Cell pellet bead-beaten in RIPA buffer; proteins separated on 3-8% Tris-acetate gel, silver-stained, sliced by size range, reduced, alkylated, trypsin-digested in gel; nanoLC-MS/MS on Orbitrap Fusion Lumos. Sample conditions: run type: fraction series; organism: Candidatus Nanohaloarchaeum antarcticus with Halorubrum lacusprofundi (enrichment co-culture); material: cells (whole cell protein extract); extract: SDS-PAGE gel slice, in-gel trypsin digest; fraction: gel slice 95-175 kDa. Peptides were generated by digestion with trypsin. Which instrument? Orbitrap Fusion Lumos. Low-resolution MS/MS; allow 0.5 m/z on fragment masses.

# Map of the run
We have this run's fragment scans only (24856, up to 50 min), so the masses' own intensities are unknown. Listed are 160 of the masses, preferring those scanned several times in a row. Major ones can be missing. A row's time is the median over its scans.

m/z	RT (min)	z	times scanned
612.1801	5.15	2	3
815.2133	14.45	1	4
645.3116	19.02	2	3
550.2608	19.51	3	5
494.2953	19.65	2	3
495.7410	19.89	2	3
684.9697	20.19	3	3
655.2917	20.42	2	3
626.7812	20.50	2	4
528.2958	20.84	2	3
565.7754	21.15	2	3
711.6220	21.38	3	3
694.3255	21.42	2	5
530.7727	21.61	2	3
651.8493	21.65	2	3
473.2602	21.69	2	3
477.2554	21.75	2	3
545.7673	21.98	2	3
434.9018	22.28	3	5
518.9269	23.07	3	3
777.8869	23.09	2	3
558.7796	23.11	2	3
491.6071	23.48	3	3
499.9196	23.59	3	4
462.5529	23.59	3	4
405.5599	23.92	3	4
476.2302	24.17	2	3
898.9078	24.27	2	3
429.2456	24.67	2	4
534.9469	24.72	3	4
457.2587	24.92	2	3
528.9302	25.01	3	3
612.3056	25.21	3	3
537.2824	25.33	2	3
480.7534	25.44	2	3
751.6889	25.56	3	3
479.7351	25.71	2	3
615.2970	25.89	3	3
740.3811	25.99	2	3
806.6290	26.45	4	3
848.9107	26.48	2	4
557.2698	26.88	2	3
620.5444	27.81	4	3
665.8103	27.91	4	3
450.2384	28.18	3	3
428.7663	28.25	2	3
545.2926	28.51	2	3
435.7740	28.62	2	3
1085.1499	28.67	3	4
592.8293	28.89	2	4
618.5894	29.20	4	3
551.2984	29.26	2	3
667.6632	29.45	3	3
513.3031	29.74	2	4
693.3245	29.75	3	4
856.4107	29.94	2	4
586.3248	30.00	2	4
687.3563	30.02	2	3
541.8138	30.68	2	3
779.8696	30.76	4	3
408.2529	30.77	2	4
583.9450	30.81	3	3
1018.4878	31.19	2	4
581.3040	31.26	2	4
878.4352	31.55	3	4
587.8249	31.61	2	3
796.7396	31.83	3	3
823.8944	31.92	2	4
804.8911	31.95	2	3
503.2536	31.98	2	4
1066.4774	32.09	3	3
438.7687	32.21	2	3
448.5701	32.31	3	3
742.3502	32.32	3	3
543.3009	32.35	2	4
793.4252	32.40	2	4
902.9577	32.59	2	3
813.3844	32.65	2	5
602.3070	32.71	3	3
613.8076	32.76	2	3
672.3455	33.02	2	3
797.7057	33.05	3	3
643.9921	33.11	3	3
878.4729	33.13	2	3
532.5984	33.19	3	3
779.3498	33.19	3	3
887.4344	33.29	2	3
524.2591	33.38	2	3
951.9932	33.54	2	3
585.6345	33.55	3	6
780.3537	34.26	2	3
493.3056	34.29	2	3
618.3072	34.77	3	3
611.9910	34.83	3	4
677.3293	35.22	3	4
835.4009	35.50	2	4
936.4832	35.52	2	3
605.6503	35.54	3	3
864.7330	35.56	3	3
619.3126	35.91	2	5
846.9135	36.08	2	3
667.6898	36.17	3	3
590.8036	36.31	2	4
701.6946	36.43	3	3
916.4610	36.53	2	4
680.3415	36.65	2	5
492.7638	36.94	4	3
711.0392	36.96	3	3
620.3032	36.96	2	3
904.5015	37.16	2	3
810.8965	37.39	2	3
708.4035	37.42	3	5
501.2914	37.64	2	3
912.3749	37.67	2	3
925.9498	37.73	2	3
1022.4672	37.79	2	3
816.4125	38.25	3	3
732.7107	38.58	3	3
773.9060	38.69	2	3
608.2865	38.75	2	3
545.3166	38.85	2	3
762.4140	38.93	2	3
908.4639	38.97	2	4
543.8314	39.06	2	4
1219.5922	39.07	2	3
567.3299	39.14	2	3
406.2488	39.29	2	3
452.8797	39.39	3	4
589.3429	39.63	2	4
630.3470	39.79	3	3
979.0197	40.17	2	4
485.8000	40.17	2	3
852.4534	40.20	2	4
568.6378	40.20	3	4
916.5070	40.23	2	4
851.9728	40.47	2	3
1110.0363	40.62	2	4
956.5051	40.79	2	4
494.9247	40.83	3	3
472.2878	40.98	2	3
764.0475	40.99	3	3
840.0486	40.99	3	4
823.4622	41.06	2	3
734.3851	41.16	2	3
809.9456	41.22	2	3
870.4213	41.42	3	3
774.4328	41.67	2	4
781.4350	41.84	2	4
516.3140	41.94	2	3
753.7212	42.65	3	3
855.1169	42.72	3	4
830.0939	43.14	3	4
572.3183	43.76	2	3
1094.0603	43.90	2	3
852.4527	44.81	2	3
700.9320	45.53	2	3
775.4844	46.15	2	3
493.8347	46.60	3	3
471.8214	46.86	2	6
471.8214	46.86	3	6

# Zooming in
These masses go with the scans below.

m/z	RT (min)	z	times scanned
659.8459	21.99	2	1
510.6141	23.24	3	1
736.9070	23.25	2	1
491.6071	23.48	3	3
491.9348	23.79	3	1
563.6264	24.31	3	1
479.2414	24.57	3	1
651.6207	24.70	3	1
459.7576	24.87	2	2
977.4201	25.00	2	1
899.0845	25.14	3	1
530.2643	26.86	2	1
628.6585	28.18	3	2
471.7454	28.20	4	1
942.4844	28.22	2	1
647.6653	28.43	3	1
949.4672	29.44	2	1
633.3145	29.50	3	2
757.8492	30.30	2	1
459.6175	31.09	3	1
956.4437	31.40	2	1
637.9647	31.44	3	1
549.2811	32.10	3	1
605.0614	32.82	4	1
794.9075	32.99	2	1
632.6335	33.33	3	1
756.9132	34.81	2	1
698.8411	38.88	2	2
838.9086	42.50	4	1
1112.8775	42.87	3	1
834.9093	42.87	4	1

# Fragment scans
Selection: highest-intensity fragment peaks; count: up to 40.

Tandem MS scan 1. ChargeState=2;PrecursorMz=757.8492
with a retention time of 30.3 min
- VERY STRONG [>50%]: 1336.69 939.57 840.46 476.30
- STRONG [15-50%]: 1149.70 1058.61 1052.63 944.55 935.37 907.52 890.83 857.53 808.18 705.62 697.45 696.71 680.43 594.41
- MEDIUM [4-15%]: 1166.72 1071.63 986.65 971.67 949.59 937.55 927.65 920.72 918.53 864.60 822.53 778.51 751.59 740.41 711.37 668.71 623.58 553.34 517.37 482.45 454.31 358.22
Annotation: no assignments
Top candidate: no peptide assigned

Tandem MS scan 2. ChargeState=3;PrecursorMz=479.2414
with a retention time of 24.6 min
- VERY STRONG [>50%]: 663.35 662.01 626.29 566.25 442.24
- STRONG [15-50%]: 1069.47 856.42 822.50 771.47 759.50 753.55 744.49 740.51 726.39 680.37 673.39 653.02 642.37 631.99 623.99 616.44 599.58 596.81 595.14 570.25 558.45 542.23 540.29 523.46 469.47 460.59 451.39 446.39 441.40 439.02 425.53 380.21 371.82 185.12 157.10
Annotation: no assignments
Top candidate: not identified

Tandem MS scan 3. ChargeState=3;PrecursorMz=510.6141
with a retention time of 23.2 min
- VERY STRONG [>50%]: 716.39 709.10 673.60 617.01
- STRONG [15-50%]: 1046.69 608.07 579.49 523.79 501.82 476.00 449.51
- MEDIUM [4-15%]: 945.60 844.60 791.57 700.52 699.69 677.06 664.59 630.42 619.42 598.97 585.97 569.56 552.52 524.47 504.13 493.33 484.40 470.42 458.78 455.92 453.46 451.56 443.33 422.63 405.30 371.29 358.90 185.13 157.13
Annotation: no assignments
Top candidate: none found

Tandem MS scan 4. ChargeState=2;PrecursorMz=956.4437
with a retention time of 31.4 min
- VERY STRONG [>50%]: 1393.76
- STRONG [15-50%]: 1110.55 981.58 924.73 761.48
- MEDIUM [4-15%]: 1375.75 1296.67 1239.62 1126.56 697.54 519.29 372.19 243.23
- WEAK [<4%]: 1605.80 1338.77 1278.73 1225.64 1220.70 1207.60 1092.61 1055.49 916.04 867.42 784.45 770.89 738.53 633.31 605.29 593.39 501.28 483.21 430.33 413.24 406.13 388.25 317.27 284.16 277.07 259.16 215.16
Annotation: {"317.27": "y3", "430.33": "y4", "593.39": "y5", "761.48": "y7", "924.73": "y8", "981.58": "y9", "1110.55": "y10", "1239.62": "y11", "1296.67": "y12", "1393.76": "y13", "697.54": "y13 2+", "243.23": "b2", "372.19": "b3", "519.29": "b4", "413.24": "y4-NH3", "1092.61": "y10-H2O", "1278.73": "y12-H2O", "1375.75": "y13-H2O", "501.28": "b4-H2O", "784.45": "b7-H2O", "215.16": "a2"}
Top candidate: LEEM[Oxidation]PGEEGYPAYLAAR
Certainty: 0.99

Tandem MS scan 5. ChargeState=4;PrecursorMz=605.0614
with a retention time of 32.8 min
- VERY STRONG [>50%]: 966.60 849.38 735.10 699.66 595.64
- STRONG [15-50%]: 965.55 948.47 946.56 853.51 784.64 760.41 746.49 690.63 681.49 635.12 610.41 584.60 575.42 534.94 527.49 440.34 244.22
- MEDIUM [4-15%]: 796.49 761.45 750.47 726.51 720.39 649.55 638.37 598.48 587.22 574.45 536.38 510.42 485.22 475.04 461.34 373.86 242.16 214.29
Annotation: {"534.94": "y9 2+", "584.60": "y10 2+", "635.12": "y11 2+", "699.66": "y12 2+", "735.10": "y13 2+", "784.64": "y14 2+", "720.39": "b6", "849.38": "b7", "948.47": "b8", "475.04": "b8 2+", "510.42": "b9 2+", "750.47": "y6-NH3", "485.22": "b4-NH3 or y8 2+"}
Top candidate: TDREFAEVAETVVTTHADRIR via the M+1 peak
Certainty: 0.90

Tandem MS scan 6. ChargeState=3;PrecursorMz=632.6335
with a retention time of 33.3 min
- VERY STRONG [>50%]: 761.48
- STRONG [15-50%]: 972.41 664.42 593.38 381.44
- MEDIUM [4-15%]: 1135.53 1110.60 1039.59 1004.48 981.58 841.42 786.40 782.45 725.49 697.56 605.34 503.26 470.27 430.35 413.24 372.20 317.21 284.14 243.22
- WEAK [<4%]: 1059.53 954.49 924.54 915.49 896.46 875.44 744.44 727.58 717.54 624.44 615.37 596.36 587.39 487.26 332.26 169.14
Relative to scan 4, the neutral mass is about 15.99 Da lighter. Recurring here: that scan's y3, y4, y5, y7, y8, y9, y10 and y13 2+. Moved by the same mass: scan 4's b4 to 503.26.
Annotation: {"317.21": "y3", "430.35": "y4", "593.38": "y5", "664.42": "y6", "761.48": "y7", "381.44": "y7 2+", "924.54": "y8", "981.58": "y9", "1110.60": "y10", "697.56": "y13 2+", "243.22": "b2", "372.20": "b3", "503.26": "b4", "786.40": "b7", "915.49": "b8", "972.41": "b9", "1135.53": "b10", "413.24": "y4-NH3", "744.44": "y7-NH3", "954.49": "b9-H2O"}
Top candidate: LEEMPGEEGYPAYLAAR
Certainty: 0.99

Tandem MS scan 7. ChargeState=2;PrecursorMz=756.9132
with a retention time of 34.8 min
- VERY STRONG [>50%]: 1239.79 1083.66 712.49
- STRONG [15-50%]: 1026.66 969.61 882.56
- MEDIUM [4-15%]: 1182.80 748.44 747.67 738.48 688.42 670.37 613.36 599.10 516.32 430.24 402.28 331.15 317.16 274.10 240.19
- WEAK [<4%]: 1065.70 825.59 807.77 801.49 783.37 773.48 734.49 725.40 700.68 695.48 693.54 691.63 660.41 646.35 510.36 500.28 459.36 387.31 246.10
Annotation: {"387.31": "y3", "712.49": "y6", "825.59": "y7", "882.56": "y8", "969.61": "y9", "1026.66": "y10", "1083.66": "y11", "1182.80": "y12", "1239.79": "y13", "274.10": "b2", "331.15": "b3", "430.24": "b4", "688.42": "b8", "801.49": "b9", "695.48": "y6-NH3", "1065.70": "y11-H2O", "613.36": "b7-H2O", "670.37": "b8-H2O", "783.37": "b9-H2O", "246.10": "a2", "402.28": "a4", "459.36": "a5", "660.41": "a8", "773.48": "a9"}
Top candidate: LC[Carbamidomethyl]GVGGSGIPVEVLR
Certainty: 0.99

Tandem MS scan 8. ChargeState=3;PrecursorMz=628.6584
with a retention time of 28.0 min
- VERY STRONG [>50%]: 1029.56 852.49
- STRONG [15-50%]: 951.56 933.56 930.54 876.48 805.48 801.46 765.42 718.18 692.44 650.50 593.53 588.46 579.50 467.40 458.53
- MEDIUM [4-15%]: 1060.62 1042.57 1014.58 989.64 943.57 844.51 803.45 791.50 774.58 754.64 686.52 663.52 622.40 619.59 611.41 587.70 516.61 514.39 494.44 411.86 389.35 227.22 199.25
Annotation: {"593.53": "y5", "650.50": "y6", "765.42": "y7", "852.49": "y8", "951.56": "y9", "692.44": "b5", "805.48": "b6", "933.56": "b7", "791.50": "y14-H2O 2+", "1014.58": "b8-H2O", "467.40": "b7 2+ or y9-H2O 2+"}
Top candidate: RKDYELQVSDGYVVGR
Certainty: 0.90

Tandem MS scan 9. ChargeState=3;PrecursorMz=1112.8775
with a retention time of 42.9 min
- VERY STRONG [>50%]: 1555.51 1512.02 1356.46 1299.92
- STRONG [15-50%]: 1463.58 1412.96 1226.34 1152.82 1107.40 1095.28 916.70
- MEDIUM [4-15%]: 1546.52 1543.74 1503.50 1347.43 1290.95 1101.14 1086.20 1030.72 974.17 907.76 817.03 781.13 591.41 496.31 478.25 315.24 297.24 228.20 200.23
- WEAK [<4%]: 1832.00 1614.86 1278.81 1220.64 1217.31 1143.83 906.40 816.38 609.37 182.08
Annotation: {"906.40": "y8", "1220.64": "y11", "1463.58": "y13", "781.13": "y14 2+", "816.38": "y15 2+", "1832.00": "y17", "916.70": "y17 2+", "974.17": "y18 2+", "1030.72": "y19 2+", "1095.28": "y20 2+", "1152.82": "y21 2+", "1226.34": "y22 2+", "1299.92": "y23 2+", "1356.46": "y24 2+", "1412.96": "y25 2+", "1512.02": "y27 2+", "1555.51": "y28 2+", "228.20": "b2", "315.24": "b3", "1543.74": "y14-NH3", "1614.86": "y15-NH3", "1086.20": "y20-H2O 2+", "1503.50": "y27-NH3 2+", "1546.52": "y28-H2O 2+", "297.24": "b3-H2O", "496.31": "b5-NH3", "609.37": "b6-NH3", "200.23": "a2"}
Top candidate: QVSPTIIFFDELDSLAPSRGQEMGNNVSER
Certainty: 0.99

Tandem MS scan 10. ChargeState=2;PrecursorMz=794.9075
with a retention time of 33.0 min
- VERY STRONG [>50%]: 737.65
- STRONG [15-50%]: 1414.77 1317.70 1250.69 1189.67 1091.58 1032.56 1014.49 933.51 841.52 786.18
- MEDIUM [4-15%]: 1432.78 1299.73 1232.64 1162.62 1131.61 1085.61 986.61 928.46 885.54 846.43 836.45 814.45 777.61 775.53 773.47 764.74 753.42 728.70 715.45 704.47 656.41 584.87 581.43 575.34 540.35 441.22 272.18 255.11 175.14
Annotation: {"175.14": "y1", "575.34": "y5", "704.47": "y6", "775.53": "y7", "846.43": "y8", "933.51": "y9", "1032.56": "y10", "1131.61": "y11", "1317.70": "y12", "737.65": "y13 2+", "656.41": "b5", "814.45": "b7", "885.54": "b8", "1014.49": "b9", "1085.61": "b10", "1299.73": "b12", "1414.77": "b13", "255.11": "b2-NH3", "441.22": "b3-NH3", "540.35": "b4-NH3", "584.87": "b11-H2O 2+", "715.45": "a6", "986.61": "a9", "786.18": "precursor-H2O 2+"}
Top candidate: DRWVVSAAEATLDR
Certainty: 0.99

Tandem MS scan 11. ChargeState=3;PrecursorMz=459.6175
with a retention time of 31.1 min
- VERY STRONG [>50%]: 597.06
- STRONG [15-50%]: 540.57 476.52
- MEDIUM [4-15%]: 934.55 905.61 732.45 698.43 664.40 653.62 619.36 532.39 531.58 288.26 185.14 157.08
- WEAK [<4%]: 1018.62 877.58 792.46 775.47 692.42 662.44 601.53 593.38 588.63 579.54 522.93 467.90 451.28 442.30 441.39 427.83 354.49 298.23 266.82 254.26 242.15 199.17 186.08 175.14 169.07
Annotation: {"175.14": "y1", "288.26": "y2", "698.43": "y6", "476.52": "y8 2+", "540.57": "y9 2+", "597.06": "y10 2+", "653.62": "y11 2+", "185.14": "b2", "298.23": "b3", "934.55": "y8-NH3", "531.58": "y9-H2O 2+", "157.08": "a2 or y1-H2O"}
Top candidate: ALLQPRPLAEIR
Certainty: 0.99

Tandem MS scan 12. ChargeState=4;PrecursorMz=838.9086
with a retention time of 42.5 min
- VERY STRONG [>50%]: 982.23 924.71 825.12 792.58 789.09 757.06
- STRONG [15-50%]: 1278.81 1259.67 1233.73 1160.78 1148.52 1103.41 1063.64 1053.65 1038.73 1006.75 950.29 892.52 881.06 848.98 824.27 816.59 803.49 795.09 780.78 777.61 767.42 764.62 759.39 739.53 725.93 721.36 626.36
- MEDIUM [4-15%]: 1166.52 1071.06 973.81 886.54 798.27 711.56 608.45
Compared with scan 9, the neutral mass is about 15.99 Da heavier. Moved by the same mass, divided by the ion's charge: scan 9's y14 2+ to 789.09, y15 2+ to 824.27, y17 2+ to 924.71, y18 2+ to 982.23, y19 2+ to 1038.73.
Annotation: {"789.09": "y14 2+", "824.27": "y15 2+", "881.06": "y16 2+", "924.71": "y17 2+", "982.23": "y18 2+", "1038.73": "y19 2+", "1103.41": "y20 2+", "1160.78": "y21 2+", "626.36": "b6", "739.53": "b7", "886.54": "b8", "1148.52": "b10", "721.36": "b7-H2O", "1259.67": "b11-H2O"}
Top candidate: QVSPTIIFFDELDSLAPSRGQEM[Oxidation]GNNVSER
Certainty: 0.90

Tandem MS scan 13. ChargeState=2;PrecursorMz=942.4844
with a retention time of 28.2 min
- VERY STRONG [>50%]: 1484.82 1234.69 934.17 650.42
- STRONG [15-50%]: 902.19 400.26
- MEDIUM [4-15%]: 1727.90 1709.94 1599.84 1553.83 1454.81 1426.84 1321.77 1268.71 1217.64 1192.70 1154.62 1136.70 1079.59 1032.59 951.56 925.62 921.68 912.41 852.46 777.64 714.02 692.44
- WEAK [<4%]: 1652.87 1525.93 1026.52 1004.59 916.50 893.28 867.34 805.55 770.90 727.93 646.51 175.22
The same neutral mass as scan 8, in a different charge state and at about the same time. Recurring here: that scan's b5, b6, y6, y8 and y9.
Annotation: {"175.22": "y1", "650.42": "y6", "852.46": "y8", "951.56": "y9", "1079.59": "y10", "1192.70": "y11", "1321.77": "y12", "1484.82": "y13", "1599.84": "y14", "1727.90": "y15", "400.26": "b3", "692.44": "b5", "805.55": "b6", "1032.59": "b8", "1234.69": "b10", "646.51": "b11 2+", "1454.81": "b12", "727.93": "b12 2+", "1553.83": "b13", "1652.87": "b14", "916.50": "b7-NH3", "1217.64": "b10-NH3", "1004.59": "a8", "1426.84": "a12", "1525.93": "a13"}
Top candidate: RKDYELQVSDGYVVGR
Certainty: 0.99

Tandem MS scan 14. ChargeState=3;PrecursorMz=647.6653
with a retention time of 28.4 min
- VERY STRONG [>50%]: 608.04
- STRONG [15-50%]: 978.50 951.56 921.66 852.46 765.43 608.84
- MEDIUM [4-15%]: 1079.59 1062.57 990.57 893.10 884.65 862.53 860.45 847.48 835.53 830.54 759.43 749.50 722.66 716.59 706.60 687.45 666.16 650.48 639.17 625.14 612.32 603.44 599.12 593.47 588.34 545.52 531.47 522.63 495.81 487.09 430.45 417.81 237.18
Annotation: {"430.45": "y4", "593.47": "y5", "650.48": "y6", "765.43": "y7", "852.46": "y8", "951.56": "y9", "1079.59": "y10", "749.50": "b5", "862.53": "b6", "990.57": "b7", "495.81": "b7 2+", "545.52": "b8 2+", "417.81": "y8-H2O 2+", "1062.57": "y10-NH3", "531.47": "y10-H2O 2+", "603.44": "b4-NH3", "666.16": "b11-H2O 2+"}
Top candidate: [Carbamidomethyl]-RKDYELQVSDGYVVGR
Certainty: 0.30
Runners-up: RKD[Carbamidomethyl]YELQVSDGYVVGR (prob. 0.20); RKDYE[Carbamidomethyl]LQVSDGYVVGR (prob. 0.15); RK[Carbamidomethyl]DYELQVSDGYVVGR (prob. 0.05)
Too few site-determining ions to place the modification firmly.

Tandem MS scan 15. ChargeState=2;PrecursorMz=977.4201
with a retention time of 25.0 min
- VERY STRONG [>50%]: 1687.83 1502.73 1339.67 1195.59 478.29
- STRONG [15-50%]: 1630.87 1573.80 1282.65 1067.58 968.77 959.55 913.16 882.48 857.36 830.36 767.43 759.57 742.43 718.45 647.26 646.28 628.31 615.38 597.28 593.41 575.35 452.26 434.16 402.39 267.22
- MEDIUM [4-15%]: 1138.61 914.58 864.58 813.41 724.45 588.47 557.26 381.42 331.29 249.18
Annotation: {"478.29": "y4", "593.41": "y5", "767.43": "y7", "882.48": "y8", "1067.58": "y10", "1138.61": "y11", "1195.59": "y12", "1282.65": "y13", "1339.67": "y14", "1502.73": "y15", "1573.80": "y16", "1630.87": "y17", "1687.83": "y18", "913.16": "y19 2+", "267.22": "b2", "381.42": "b4", "452.26": "b5", "615.38": "b6", "759.57": "b8", "575.35": "y5-H2O", "249.18": "b2-H2O", "434.16": "b5-H2O", "597.28": "b6-H2O", "968.77": "precursor-H2O 2+"}
Top candidate: EHGGAYGSGAGQDSSN[Deamidated]GVFR
Certainty: 0.98

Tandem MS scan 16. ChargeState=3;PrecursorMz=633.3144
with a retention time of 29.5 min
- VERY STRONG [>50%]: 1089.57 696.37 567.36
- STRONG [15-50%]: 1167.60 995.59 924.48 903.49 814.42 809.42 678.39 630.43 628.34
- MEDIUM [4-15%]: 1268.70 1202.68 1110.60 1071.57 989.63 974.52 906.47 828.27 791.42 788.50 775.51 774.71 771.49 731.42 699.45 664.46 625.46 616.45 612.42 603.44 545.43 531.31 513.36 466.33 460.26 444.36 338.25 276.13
Annotation: {"338.25": "y2", "466.33": "y3", "567.36": "y4", "696.37": "y5", "809.42": "y6", "924.48": "y7", "995.59": "y8", "1110.60": "y9", "1167.60": "y10", "1268.70": "y11", "276.13": "b2", "444.36": "b4", "531.31": "b5", "630.43": "b6", "731.42": "b7", "788.50": "b8", "903.49": "b9", "974.52": "b10", "1089.57": "b11", "545.43": "b11 2+", "1202.68": "b12", "678.39": "y5-H2O", "791.42": "y6-H2O", "906.47": "y7-H2O", "513.36": "b5-H2O", "612.42": "b6-H2O", "771.49": "b8-NH3", "1071.57": "b11-H2O"}
Top candidate: KFPASVTGDADLETQYR
Certainty: 0.99

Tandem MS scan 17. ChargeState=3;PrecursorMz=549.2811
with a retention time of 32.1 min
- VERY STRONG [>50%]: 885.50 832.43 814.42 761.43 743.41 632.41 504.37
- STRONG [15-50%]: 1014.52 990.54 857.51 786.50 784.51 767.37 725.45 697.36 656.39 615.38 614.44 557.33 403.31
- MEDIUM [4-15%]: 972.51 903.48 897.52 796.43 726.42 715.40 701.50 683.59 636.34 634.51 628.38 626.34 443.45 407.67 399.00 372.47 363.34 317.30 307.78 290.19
Annotation: no assignments
Top candidate: not identified

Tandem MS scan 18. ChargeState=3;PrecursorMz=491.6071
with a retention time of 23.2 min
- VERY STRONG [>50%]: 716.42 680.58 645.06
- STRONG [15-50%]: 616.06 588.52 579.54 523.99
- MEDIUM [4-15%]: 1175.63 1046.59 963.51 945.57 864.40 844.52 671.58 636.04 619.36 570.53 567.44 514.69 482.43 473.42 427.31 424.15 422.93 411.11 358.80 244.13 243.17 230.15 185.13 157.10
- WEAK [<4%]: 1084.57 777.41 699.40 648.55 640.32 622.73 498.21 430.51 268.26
Annotation: {"619.36": "y5", "716.42": "y6", "358.80": "y6 2+", "844.52": "y7", "422.93": "y7 2+", "945.57": "y8", "473.42": "y8 2+", "1046.59": "y9", "523.99": "y9 2+", "1175.63": "y10", "588.52": "y10 2+", "645.06": "y11 2+", "680.58": "y12 2+", "185.13": "b2", "427.31": "b4", "699.40": "y6-NH3", "579.54": "y10-H2O 2+", "636.04": "y11-H2O 2+", "671.58": "y12-H2O 2+", "157.10": "y1-H2O or a2"}
Top candidate: IAIETTKPTNTQR
Certainty: 0.99

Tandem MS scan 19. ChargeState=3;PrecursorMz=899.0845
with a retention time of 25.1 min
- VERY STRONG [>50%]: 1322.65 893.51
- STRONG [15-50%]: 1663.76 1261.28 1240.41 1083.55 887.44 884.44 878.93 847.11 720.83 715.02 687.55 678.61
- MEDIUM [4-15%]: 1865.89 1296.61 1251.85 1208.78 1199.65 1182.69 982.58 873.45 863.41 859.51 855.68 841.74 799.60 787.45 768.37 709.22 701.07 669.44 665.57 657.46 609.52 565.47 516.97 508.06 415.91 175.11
Annotation: no assignments
Top candidate: no confident match

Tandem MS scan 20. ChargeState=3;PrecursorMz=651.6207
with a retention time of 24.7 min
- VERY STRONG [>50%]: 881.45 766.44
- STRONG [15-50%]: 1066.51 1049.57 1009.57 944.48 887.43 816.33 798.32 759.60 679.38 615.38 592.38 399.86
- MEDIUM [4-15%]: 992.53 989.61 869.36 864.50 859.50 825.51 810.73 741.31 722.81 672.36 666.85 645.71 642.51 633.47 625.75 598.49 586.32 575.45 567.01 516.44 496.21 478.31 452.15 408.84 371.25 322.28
Relative to scan 15, the neutral mass is about 0.99 Da lighter. Recurring here: that scan's b5, b6 and y4.
Annotation: {"322.28": "y2", "478.31": "y4", "592.38": "y5", "679.38": "y6", "766.44": "y7", "881.45": "y8", "1009.57": "y9", "1066.51": "y10", "452.15": "b5", "615.38": "b6", "672.36": "b7", "408.84": "b9 2+", "887.43": "b10", "944.48": "b11", "992.53": "y9-NH3", "1049.57": "y10-NH3", "741.31": "b8-H2O", "798.32": "b9-H2O", "816.33": "b9 or b18 2+", "645.71": "precursor-H2O 3+"}
Top candidate: EHGGAYGSGAGQDSSNGVFR
Certainty: 0.99

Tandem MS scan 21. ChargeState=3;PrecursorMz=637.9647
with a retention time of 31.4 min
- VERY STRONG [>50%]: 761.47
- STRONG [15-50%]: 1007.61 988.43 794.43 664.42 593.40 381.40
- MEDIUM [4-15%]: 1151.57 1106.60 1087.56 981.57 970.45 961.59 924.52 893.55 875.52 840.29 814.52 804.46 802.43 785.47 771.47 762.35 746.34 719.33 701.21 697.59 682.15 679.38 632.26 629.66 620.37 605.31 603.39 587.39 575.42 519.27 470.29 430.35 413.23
Same neutral mass as scan 4, in a different charge state and at about the same time. Shared peaks include that scan's b4, y4, y5, y7, y8, y9 and y13 2+.
Annotation: {"430.35": "y4", "593.40": "y5", "664.42": "y6", "761.47": "y7", "381.40": "y7 2+", "924.52": "y8", "981.57": "y9", "620.37": "y11 2+", "697.59": "y13 2+", "519.27": "b4", "802.43": "b7", "988.43": "b9", "1151.57": "b10", "413.23": "y4-NH3", "575.42": "y5-H2O", "970.45": "b9-H2O", "762.35": "y7 isotope"}
Top candidate: LEEM[Oxidation]PGEEGYPAYLAAR
Certainty: 0.99

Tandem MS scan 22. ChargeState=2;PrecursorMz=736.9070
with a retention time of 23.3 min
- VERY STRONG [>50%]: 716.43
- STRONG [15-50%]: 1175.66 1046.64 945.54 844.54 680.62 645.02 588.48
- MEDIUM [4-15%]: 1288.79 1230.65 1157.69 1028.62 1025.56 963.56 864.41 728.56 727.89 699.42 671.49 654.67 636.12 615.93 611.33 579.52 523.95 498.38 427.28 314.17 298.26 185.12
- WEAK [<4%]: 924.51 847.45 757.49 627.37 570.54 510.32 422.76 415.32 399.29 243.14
The same neutral mass as scan 18, in a different charge state and at about the same time. Recurring here: that scan's y7 2+, y8, y9, y9 2+, y10, y10 2+, y11 2+ and y12 2+.
Annotation: {"716.43": "y6", "844.54": "y7", "422.76": "y7 2+", "945.54": "y8", "1046.64": "y9", "523.95": "y9 2+", "1175.66": "y10", "588.48": "y10 2+", "1288.79": "y11", "645.02": "y11 2+", "680.62": "y12 2+", "185.12": "b2", "298.26": "b3", "427.28": "b4", "757.49": "b7", "699.42": "y6-NH3", "1028.62": "y9-H2O", "1157.69": "y10-H2O", "579.52": "y10-H2O 2+", "671.49": "y12-H2O 2+", "510.32": "b5-H2O", "611.33": "b6-H2O", "399.29": "a4", "727.89": "precursor-H2O 2+"}
Top candidate: IAIETTKPTNTQR
Certainty: 0.99

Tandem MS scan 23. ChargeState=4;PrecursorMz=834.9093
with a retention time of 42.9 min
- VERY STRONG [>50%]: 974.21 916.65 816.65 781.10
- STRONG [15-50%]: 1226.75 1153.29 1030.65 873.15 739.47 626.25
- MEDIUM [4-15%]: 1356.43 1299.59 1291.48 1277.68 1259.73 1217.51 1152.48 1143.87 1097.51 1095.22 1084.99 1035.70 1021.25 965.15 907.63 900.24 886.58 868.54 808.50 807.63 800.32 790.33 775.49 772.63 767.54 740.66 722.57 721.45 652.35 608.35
Same neutral mass as scan 9, in a different charge state and at about the same time. Shared peaks include that scan's y15 2+, y17 2+, y18 2+, y19 2+, y20 2+, y21 2+, y23 2+ and y24 2+.
Annotation: {"775.49": "y7", "781.10": "y14 2+", "816.65": "y15 2+", "873.15": "y16 2+", "916.65": "y17 2+", "974.21": "y18 2+", "1030.65": "y19 2+", "1095.22": "y20 2+", "1152.48": "y21 2+", "1299.59": "y23 2+", "1356.43": "y24 2+", "626.25": "b6", "739.47": "b7", "886.58": "b8", "1277.68": "b11", "807.63": "y15-H2O 2+", "907.63": "y17-H2O 2+", "965.15": "y18-H2O 2+", "608.35": "b6-H2O", "721.45": "b7-H2O", "868.54": "b8-H2O", "1259.73": "b11-H2O", "722.57": "b7-H2O isotope", "740.66": "b7 isotope"}
Top candidate: QVSPTIIFFDELDSLAPSRGQEMGNNVSER
Certainty: 0.90

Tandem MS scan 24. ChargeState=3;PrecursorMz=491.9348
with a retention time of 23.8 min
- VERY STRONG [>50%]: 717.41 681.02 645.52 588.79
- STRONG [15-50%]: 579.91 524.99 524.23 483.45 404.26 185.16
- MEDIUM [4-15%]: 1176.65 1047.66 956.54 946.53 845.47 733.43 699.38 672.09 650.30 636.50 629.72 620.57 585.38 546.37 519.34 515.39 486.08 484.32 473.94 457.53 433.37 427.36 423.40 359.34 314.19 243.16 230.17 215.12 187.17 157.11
Relative to scan 18, this peptide measures about 0.98 Da heavier. Shared peaks include scan 18's b2, b4, y7 2+, y9 2+, y10 2+, y11 2+ and y12 2+.
Annotation: {"404.26": "y3", "519.34": "y4", "717.41": "y6", "359.34": "y6 2+", "845.47": "y7", "423.40": "y7 2+", "946.53": "y8", "473.94": "y8 2+", "1047.66": "y9", "524.23": "y9 2+", "1176.65": "y10", "588.79": "y10 2+", "645.52": "y11 2+", "681.02": "y12 2+", "185.16": "b2", "427.36": "b4", "650.30": "b12 2+", "699.38": "y6-H2O", "515.39": "y9-H2O 2+", "579.91": "y10-H2O 2+", "636.50": "y11-H2O 2+", "672.09": "y12-H2O 2+", "157.11": "y1-H2O or a2", "486.08": "precursor-H2O 3+"}
Top candidate: IAIETTKPTN[Deamidated]TQR
Certainty: 0.95

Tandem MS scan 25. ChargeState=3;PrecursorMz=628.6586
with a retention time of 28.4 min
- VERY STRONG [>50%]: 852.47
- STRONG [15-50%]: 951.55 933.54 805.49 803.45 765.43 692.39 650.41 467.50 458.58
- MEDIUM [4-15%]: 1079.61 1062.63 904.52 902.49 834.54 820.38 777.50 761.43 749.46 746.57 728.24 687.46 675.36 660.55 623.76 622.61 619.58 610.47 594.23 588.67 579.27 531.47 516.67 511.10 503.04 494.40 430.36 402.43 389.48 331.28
The same neutral mass as scan 13, at another charge and at about the same time. Shared peaks include that scan's b5, b6, b12 2+, y6, y8, y9 and y10.
Annotation: {"331.28": "y3", "430.36": "y4", "650.41": "y6", "765.43": "y7", "852.47": "y8", "951.55": "y9", "1079.61": "y10", "692.39": "b5", "805.49": "b6", "933.54": "b7", "728.24": "b12 2+", "531.47": "y10-H2O 2+", "675.36": "b5-NH3", "467.50": "b7 2+ or y9-H2O 2+", "777.50": "b13 2+ or a6"}
Top candidate: RKDYELQVSDGYVVGR
Certainty: 0.99

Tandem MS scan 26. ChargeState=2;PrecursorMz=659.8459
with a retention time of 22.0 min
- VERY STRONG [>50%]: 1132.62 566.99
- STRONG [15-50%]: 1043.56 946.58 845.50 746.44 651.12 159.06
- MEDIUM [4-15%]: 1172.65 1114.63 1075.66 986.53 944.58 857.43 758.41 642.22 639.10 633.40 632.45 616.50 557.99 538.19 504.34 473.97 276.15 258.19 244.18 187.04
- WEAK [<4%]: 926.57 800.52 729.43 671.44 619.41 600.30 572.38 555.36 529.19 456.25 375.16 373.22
Annotation: {"276.15": "y2", "375.16": "y3", "504.34": "y4", "632.45": "y5", "746.44": "y6", "845.50": "y7", "946.58": "y8", "473.97": "y8 2+", "1075.66": "y9", "1132.62": "y10", "566.99": "y10 2+", "616.50": "y11 2+", "187.04": "b2", "244.18": "b3", "373.22": "b4", "944.58": "b9", "1043.56": "b10", "1172.65": "b11", "258.19": "y2-H2O", "729.43": "y6-NH3", "1114.63": "y10-H2O", "557.99": "y10-H2O 2+", "456.25": "b5-H2O", "555.36": "b6-H2O", "926.57": "b9-H2O", "159.06": "a2", "651.12": "precursor-H2O 2+", "633.40": "y5 isotope"}
Top candidate: SVGETVNKEVEK
Certainty: 0.99

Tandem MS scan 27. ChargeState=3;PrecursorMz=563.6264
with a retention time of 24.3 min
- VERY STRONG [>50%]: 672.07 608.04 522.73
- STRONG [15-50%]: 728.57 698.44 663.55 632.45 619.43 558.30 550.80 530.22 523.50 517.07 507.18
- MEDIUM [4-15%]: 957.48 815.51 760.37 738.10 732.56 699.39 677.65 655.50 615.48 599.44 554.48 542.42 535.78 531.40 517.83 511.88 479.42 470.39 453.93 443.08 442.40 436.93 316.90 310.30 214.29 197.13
Annotation: no assignments
Top candidate: no reliable match

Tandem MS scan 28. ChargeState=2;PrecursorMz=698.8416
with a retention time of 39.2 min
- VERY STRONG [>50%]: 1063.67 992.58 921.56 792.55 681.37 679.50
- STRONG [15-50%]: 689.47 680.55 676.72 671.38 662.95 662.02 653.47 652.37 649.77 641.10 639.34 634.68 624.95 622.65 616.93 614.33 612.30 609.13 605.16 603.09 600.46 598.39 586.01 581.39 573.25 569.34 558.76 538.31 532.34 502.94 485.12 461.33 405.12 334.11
Annotation: {"461.33": "y4", "532.34": "y5", "679.50": "y6", "792.55": "y7", "921.56": "y8", "992.58": "y9", "1063.67": "y10", "334.11": "b3", "405.12": "b4", "605.16": "b6", "680.55": "y6 isotope"}
Top candidate: SDMAAELFANLSK
Certainty: 0.99

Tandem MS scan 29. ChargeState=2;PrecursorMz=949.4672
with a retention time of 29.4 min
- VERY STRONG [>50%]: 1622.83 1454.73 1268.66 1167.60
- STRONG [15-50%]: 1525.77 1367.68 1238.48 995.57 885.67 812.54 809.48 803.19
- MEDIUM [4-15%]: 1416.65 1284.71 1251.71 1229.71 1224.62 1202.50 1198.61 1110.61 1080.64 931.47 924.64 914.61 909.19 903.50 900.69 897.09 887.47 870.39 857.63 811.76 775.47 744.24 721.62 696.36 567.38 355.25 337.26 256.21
Same neutral mass as scan 16, at another charge and at about the same time. The peaks in common include that scan's y4, y5, y6, y7, y8, y9, y10 and y11.
Annotation: {"567.38": "y4", "696.36": "y5", "809.48": "y6", "924.64": "y7", "995.57": "y8", "1110.61": "y9", "1167.60": "y10", "1268.66": "y11", "1367.68": "y12", "1454.73": "y13", "1525.77": "y14", "1622.83": "y15", "885.67": "y16 2+", "903.50": "b9", "1202.50": "b12", "1251.71": "y11-NH3", "803.19": "y15-H2O 2+", "355.25": "b3-H2O"}
Top candidate: KFPASVTGDADLETQYR
Certainty: 0.99

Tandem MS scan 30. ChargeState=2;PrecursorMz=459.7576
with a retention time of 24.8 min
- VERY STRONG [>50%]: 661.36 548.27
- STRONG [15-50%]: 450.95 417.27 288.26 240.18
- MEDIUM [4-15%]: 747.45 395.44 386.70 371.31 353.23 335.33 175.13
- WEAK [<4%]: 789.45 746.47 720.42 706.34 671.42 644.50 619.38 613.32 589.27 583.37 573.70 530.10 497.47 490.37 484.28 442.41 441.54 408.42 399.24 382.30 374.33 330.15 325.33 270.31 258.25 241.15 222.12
Annotation: {"175.13": "y1", "288.26": "y2", "417.27": "y3", "548.27": "y4", "661.36": "y5", "789.45": "y6", "395.44": "y6 2+", "258.25": "b2", "371.31": "b3", "240.18": "b2-H2O", "353.23": "b3-H2O", "484.28": "b4-H2O", "613.32": "b5-H2O", "450.95": "precursor-H2O 2+"}
Top candidate: EKIMEIR
Certainty: 0.99

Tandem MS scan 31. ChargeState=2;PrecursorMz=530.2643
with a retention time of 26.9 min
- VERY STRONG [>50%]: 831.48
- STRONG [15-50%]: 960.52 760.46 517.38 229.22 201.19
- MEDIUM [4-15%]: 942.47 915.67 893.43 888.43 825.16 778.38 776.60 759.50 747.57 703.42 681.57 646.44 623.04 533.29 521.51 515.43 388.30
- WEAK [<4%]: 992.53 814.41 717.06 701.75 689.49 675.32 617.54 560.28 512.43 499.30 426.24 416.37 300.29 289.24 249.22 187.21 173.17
Annotation: {"289.24": "y2", "388.30": "y3", "517.38": "y4", "703.42": "y5", "760.46": "y6", "831.48": "y7", "416.37": "y7 2+", "960.52": "y8", "229.22": "b2", "300.29": "b3", "499.30": "y4-H2O", "814.41": "y7-NH3", "942.47": "y8-H2O", "201.19": "a2", "521.51": "precursor-H2O 2+"}
Top candidate: VEAGWEVNR
Certainty: 0.99

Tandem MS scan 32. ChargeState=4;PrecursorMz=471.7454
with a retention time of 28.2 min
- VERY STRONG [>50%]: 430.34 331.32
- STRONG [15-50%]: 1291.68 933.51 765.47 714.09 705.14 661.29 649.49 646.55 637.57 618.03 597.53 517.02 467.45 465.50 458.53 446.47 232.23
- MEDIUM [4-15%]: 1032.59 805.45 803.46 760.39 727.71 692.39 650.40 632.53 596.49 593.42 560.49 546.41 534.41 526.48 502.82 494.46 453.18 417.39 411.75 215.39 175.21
Same neutral mass as scan 8, at another charge and at about the same time. The peaks in common include scan 8's b5, b6, b7, y5, y6 and y7.
Annotation: {"175.21": "y1", "232.23": "y2", "331.32": "y3", "430.34": "y4", "593.42": "y5", "650.40": "y6", "765.47": "y7", "661.29": "y12 2+", "692.39": "b5", "805.45": "b6", "933.51": "b7", "1032.59": "b8", "517.02": "b8 2+", "560.49": "b9 2+", "618.03": "b10 2+", "1291.68": "b11", "646.55": "b11 2+", "727.71": "b12 2+", "637.57": "b11-H2O 2+"}
Top candidate: RKDYELQVSDGYVVGR
Certainty: 0.99

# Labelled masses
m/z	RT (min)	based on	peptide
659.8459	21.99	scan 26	SVGETVNKEVEK
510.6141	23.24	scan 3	unlabelled
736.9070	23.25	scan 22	IAIETTKPTNTQR
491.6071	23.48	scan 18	IAIETTKPTNTQR
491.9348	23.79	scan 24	IAIETTKPTN[Deamidated]TQR
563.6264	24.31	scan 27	unlabelled
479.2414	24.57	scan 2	unlabelled
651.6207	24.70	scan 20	EHGGAYGSGAGQDSSNGVFR
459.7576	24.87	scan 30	EKIMEIR
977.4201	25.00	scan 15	EHGGAYGSGAGQDSSN[Deamidated]GVFR
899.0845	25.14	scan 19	unlabelled
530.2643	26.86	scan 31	VEAGWEVNR
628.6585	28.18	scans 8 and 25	RKDYELQVSDGYVVGR
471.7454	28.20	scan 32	RKDYELQVSDGYVVGR
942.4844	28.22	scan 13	RKDYELQVSDGYVVGR
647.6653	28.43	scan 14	[Carbamidomethyl]-RKDYELQVSDGYVVGR (only a guess)
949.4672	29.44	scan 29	KFPASVTGDADLETQYR
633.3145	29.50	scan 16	KFPASVTGDADLETQYR
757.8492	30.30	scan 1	unlabelled
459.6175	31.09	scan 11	ALLQPRPLAEIR
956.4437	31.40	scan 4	LEEM[Oxidation]PGEEGYPAYLAAR
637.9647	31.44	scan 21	LEEM[Oxidation]PGEEGYPAYLAAR
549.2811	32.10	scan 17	unlabelled
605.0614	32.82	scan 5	TDREFAEVAETVVTTHADRIR via the M+1 peak
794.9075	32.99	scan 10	DRWVVSAAEATLDR
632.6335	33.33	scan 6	LEEMPGEEGYPAYLAAR
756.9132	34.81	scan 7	LC[Carbamidomethyl]GVGGSGIPVEVLR
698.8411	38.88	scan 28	SDMAAELFANLSK
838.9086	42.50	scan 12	QVSPTIIFFDELDSLAPSRGQEM[Oxidation]GNNVSER
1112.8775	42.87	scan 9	QVSPTIIFFDELDSLAPSRGQEMGNNVSER
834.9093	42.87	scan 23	QVSPTIIFFDELDSLAPSRGQEMGNNVSER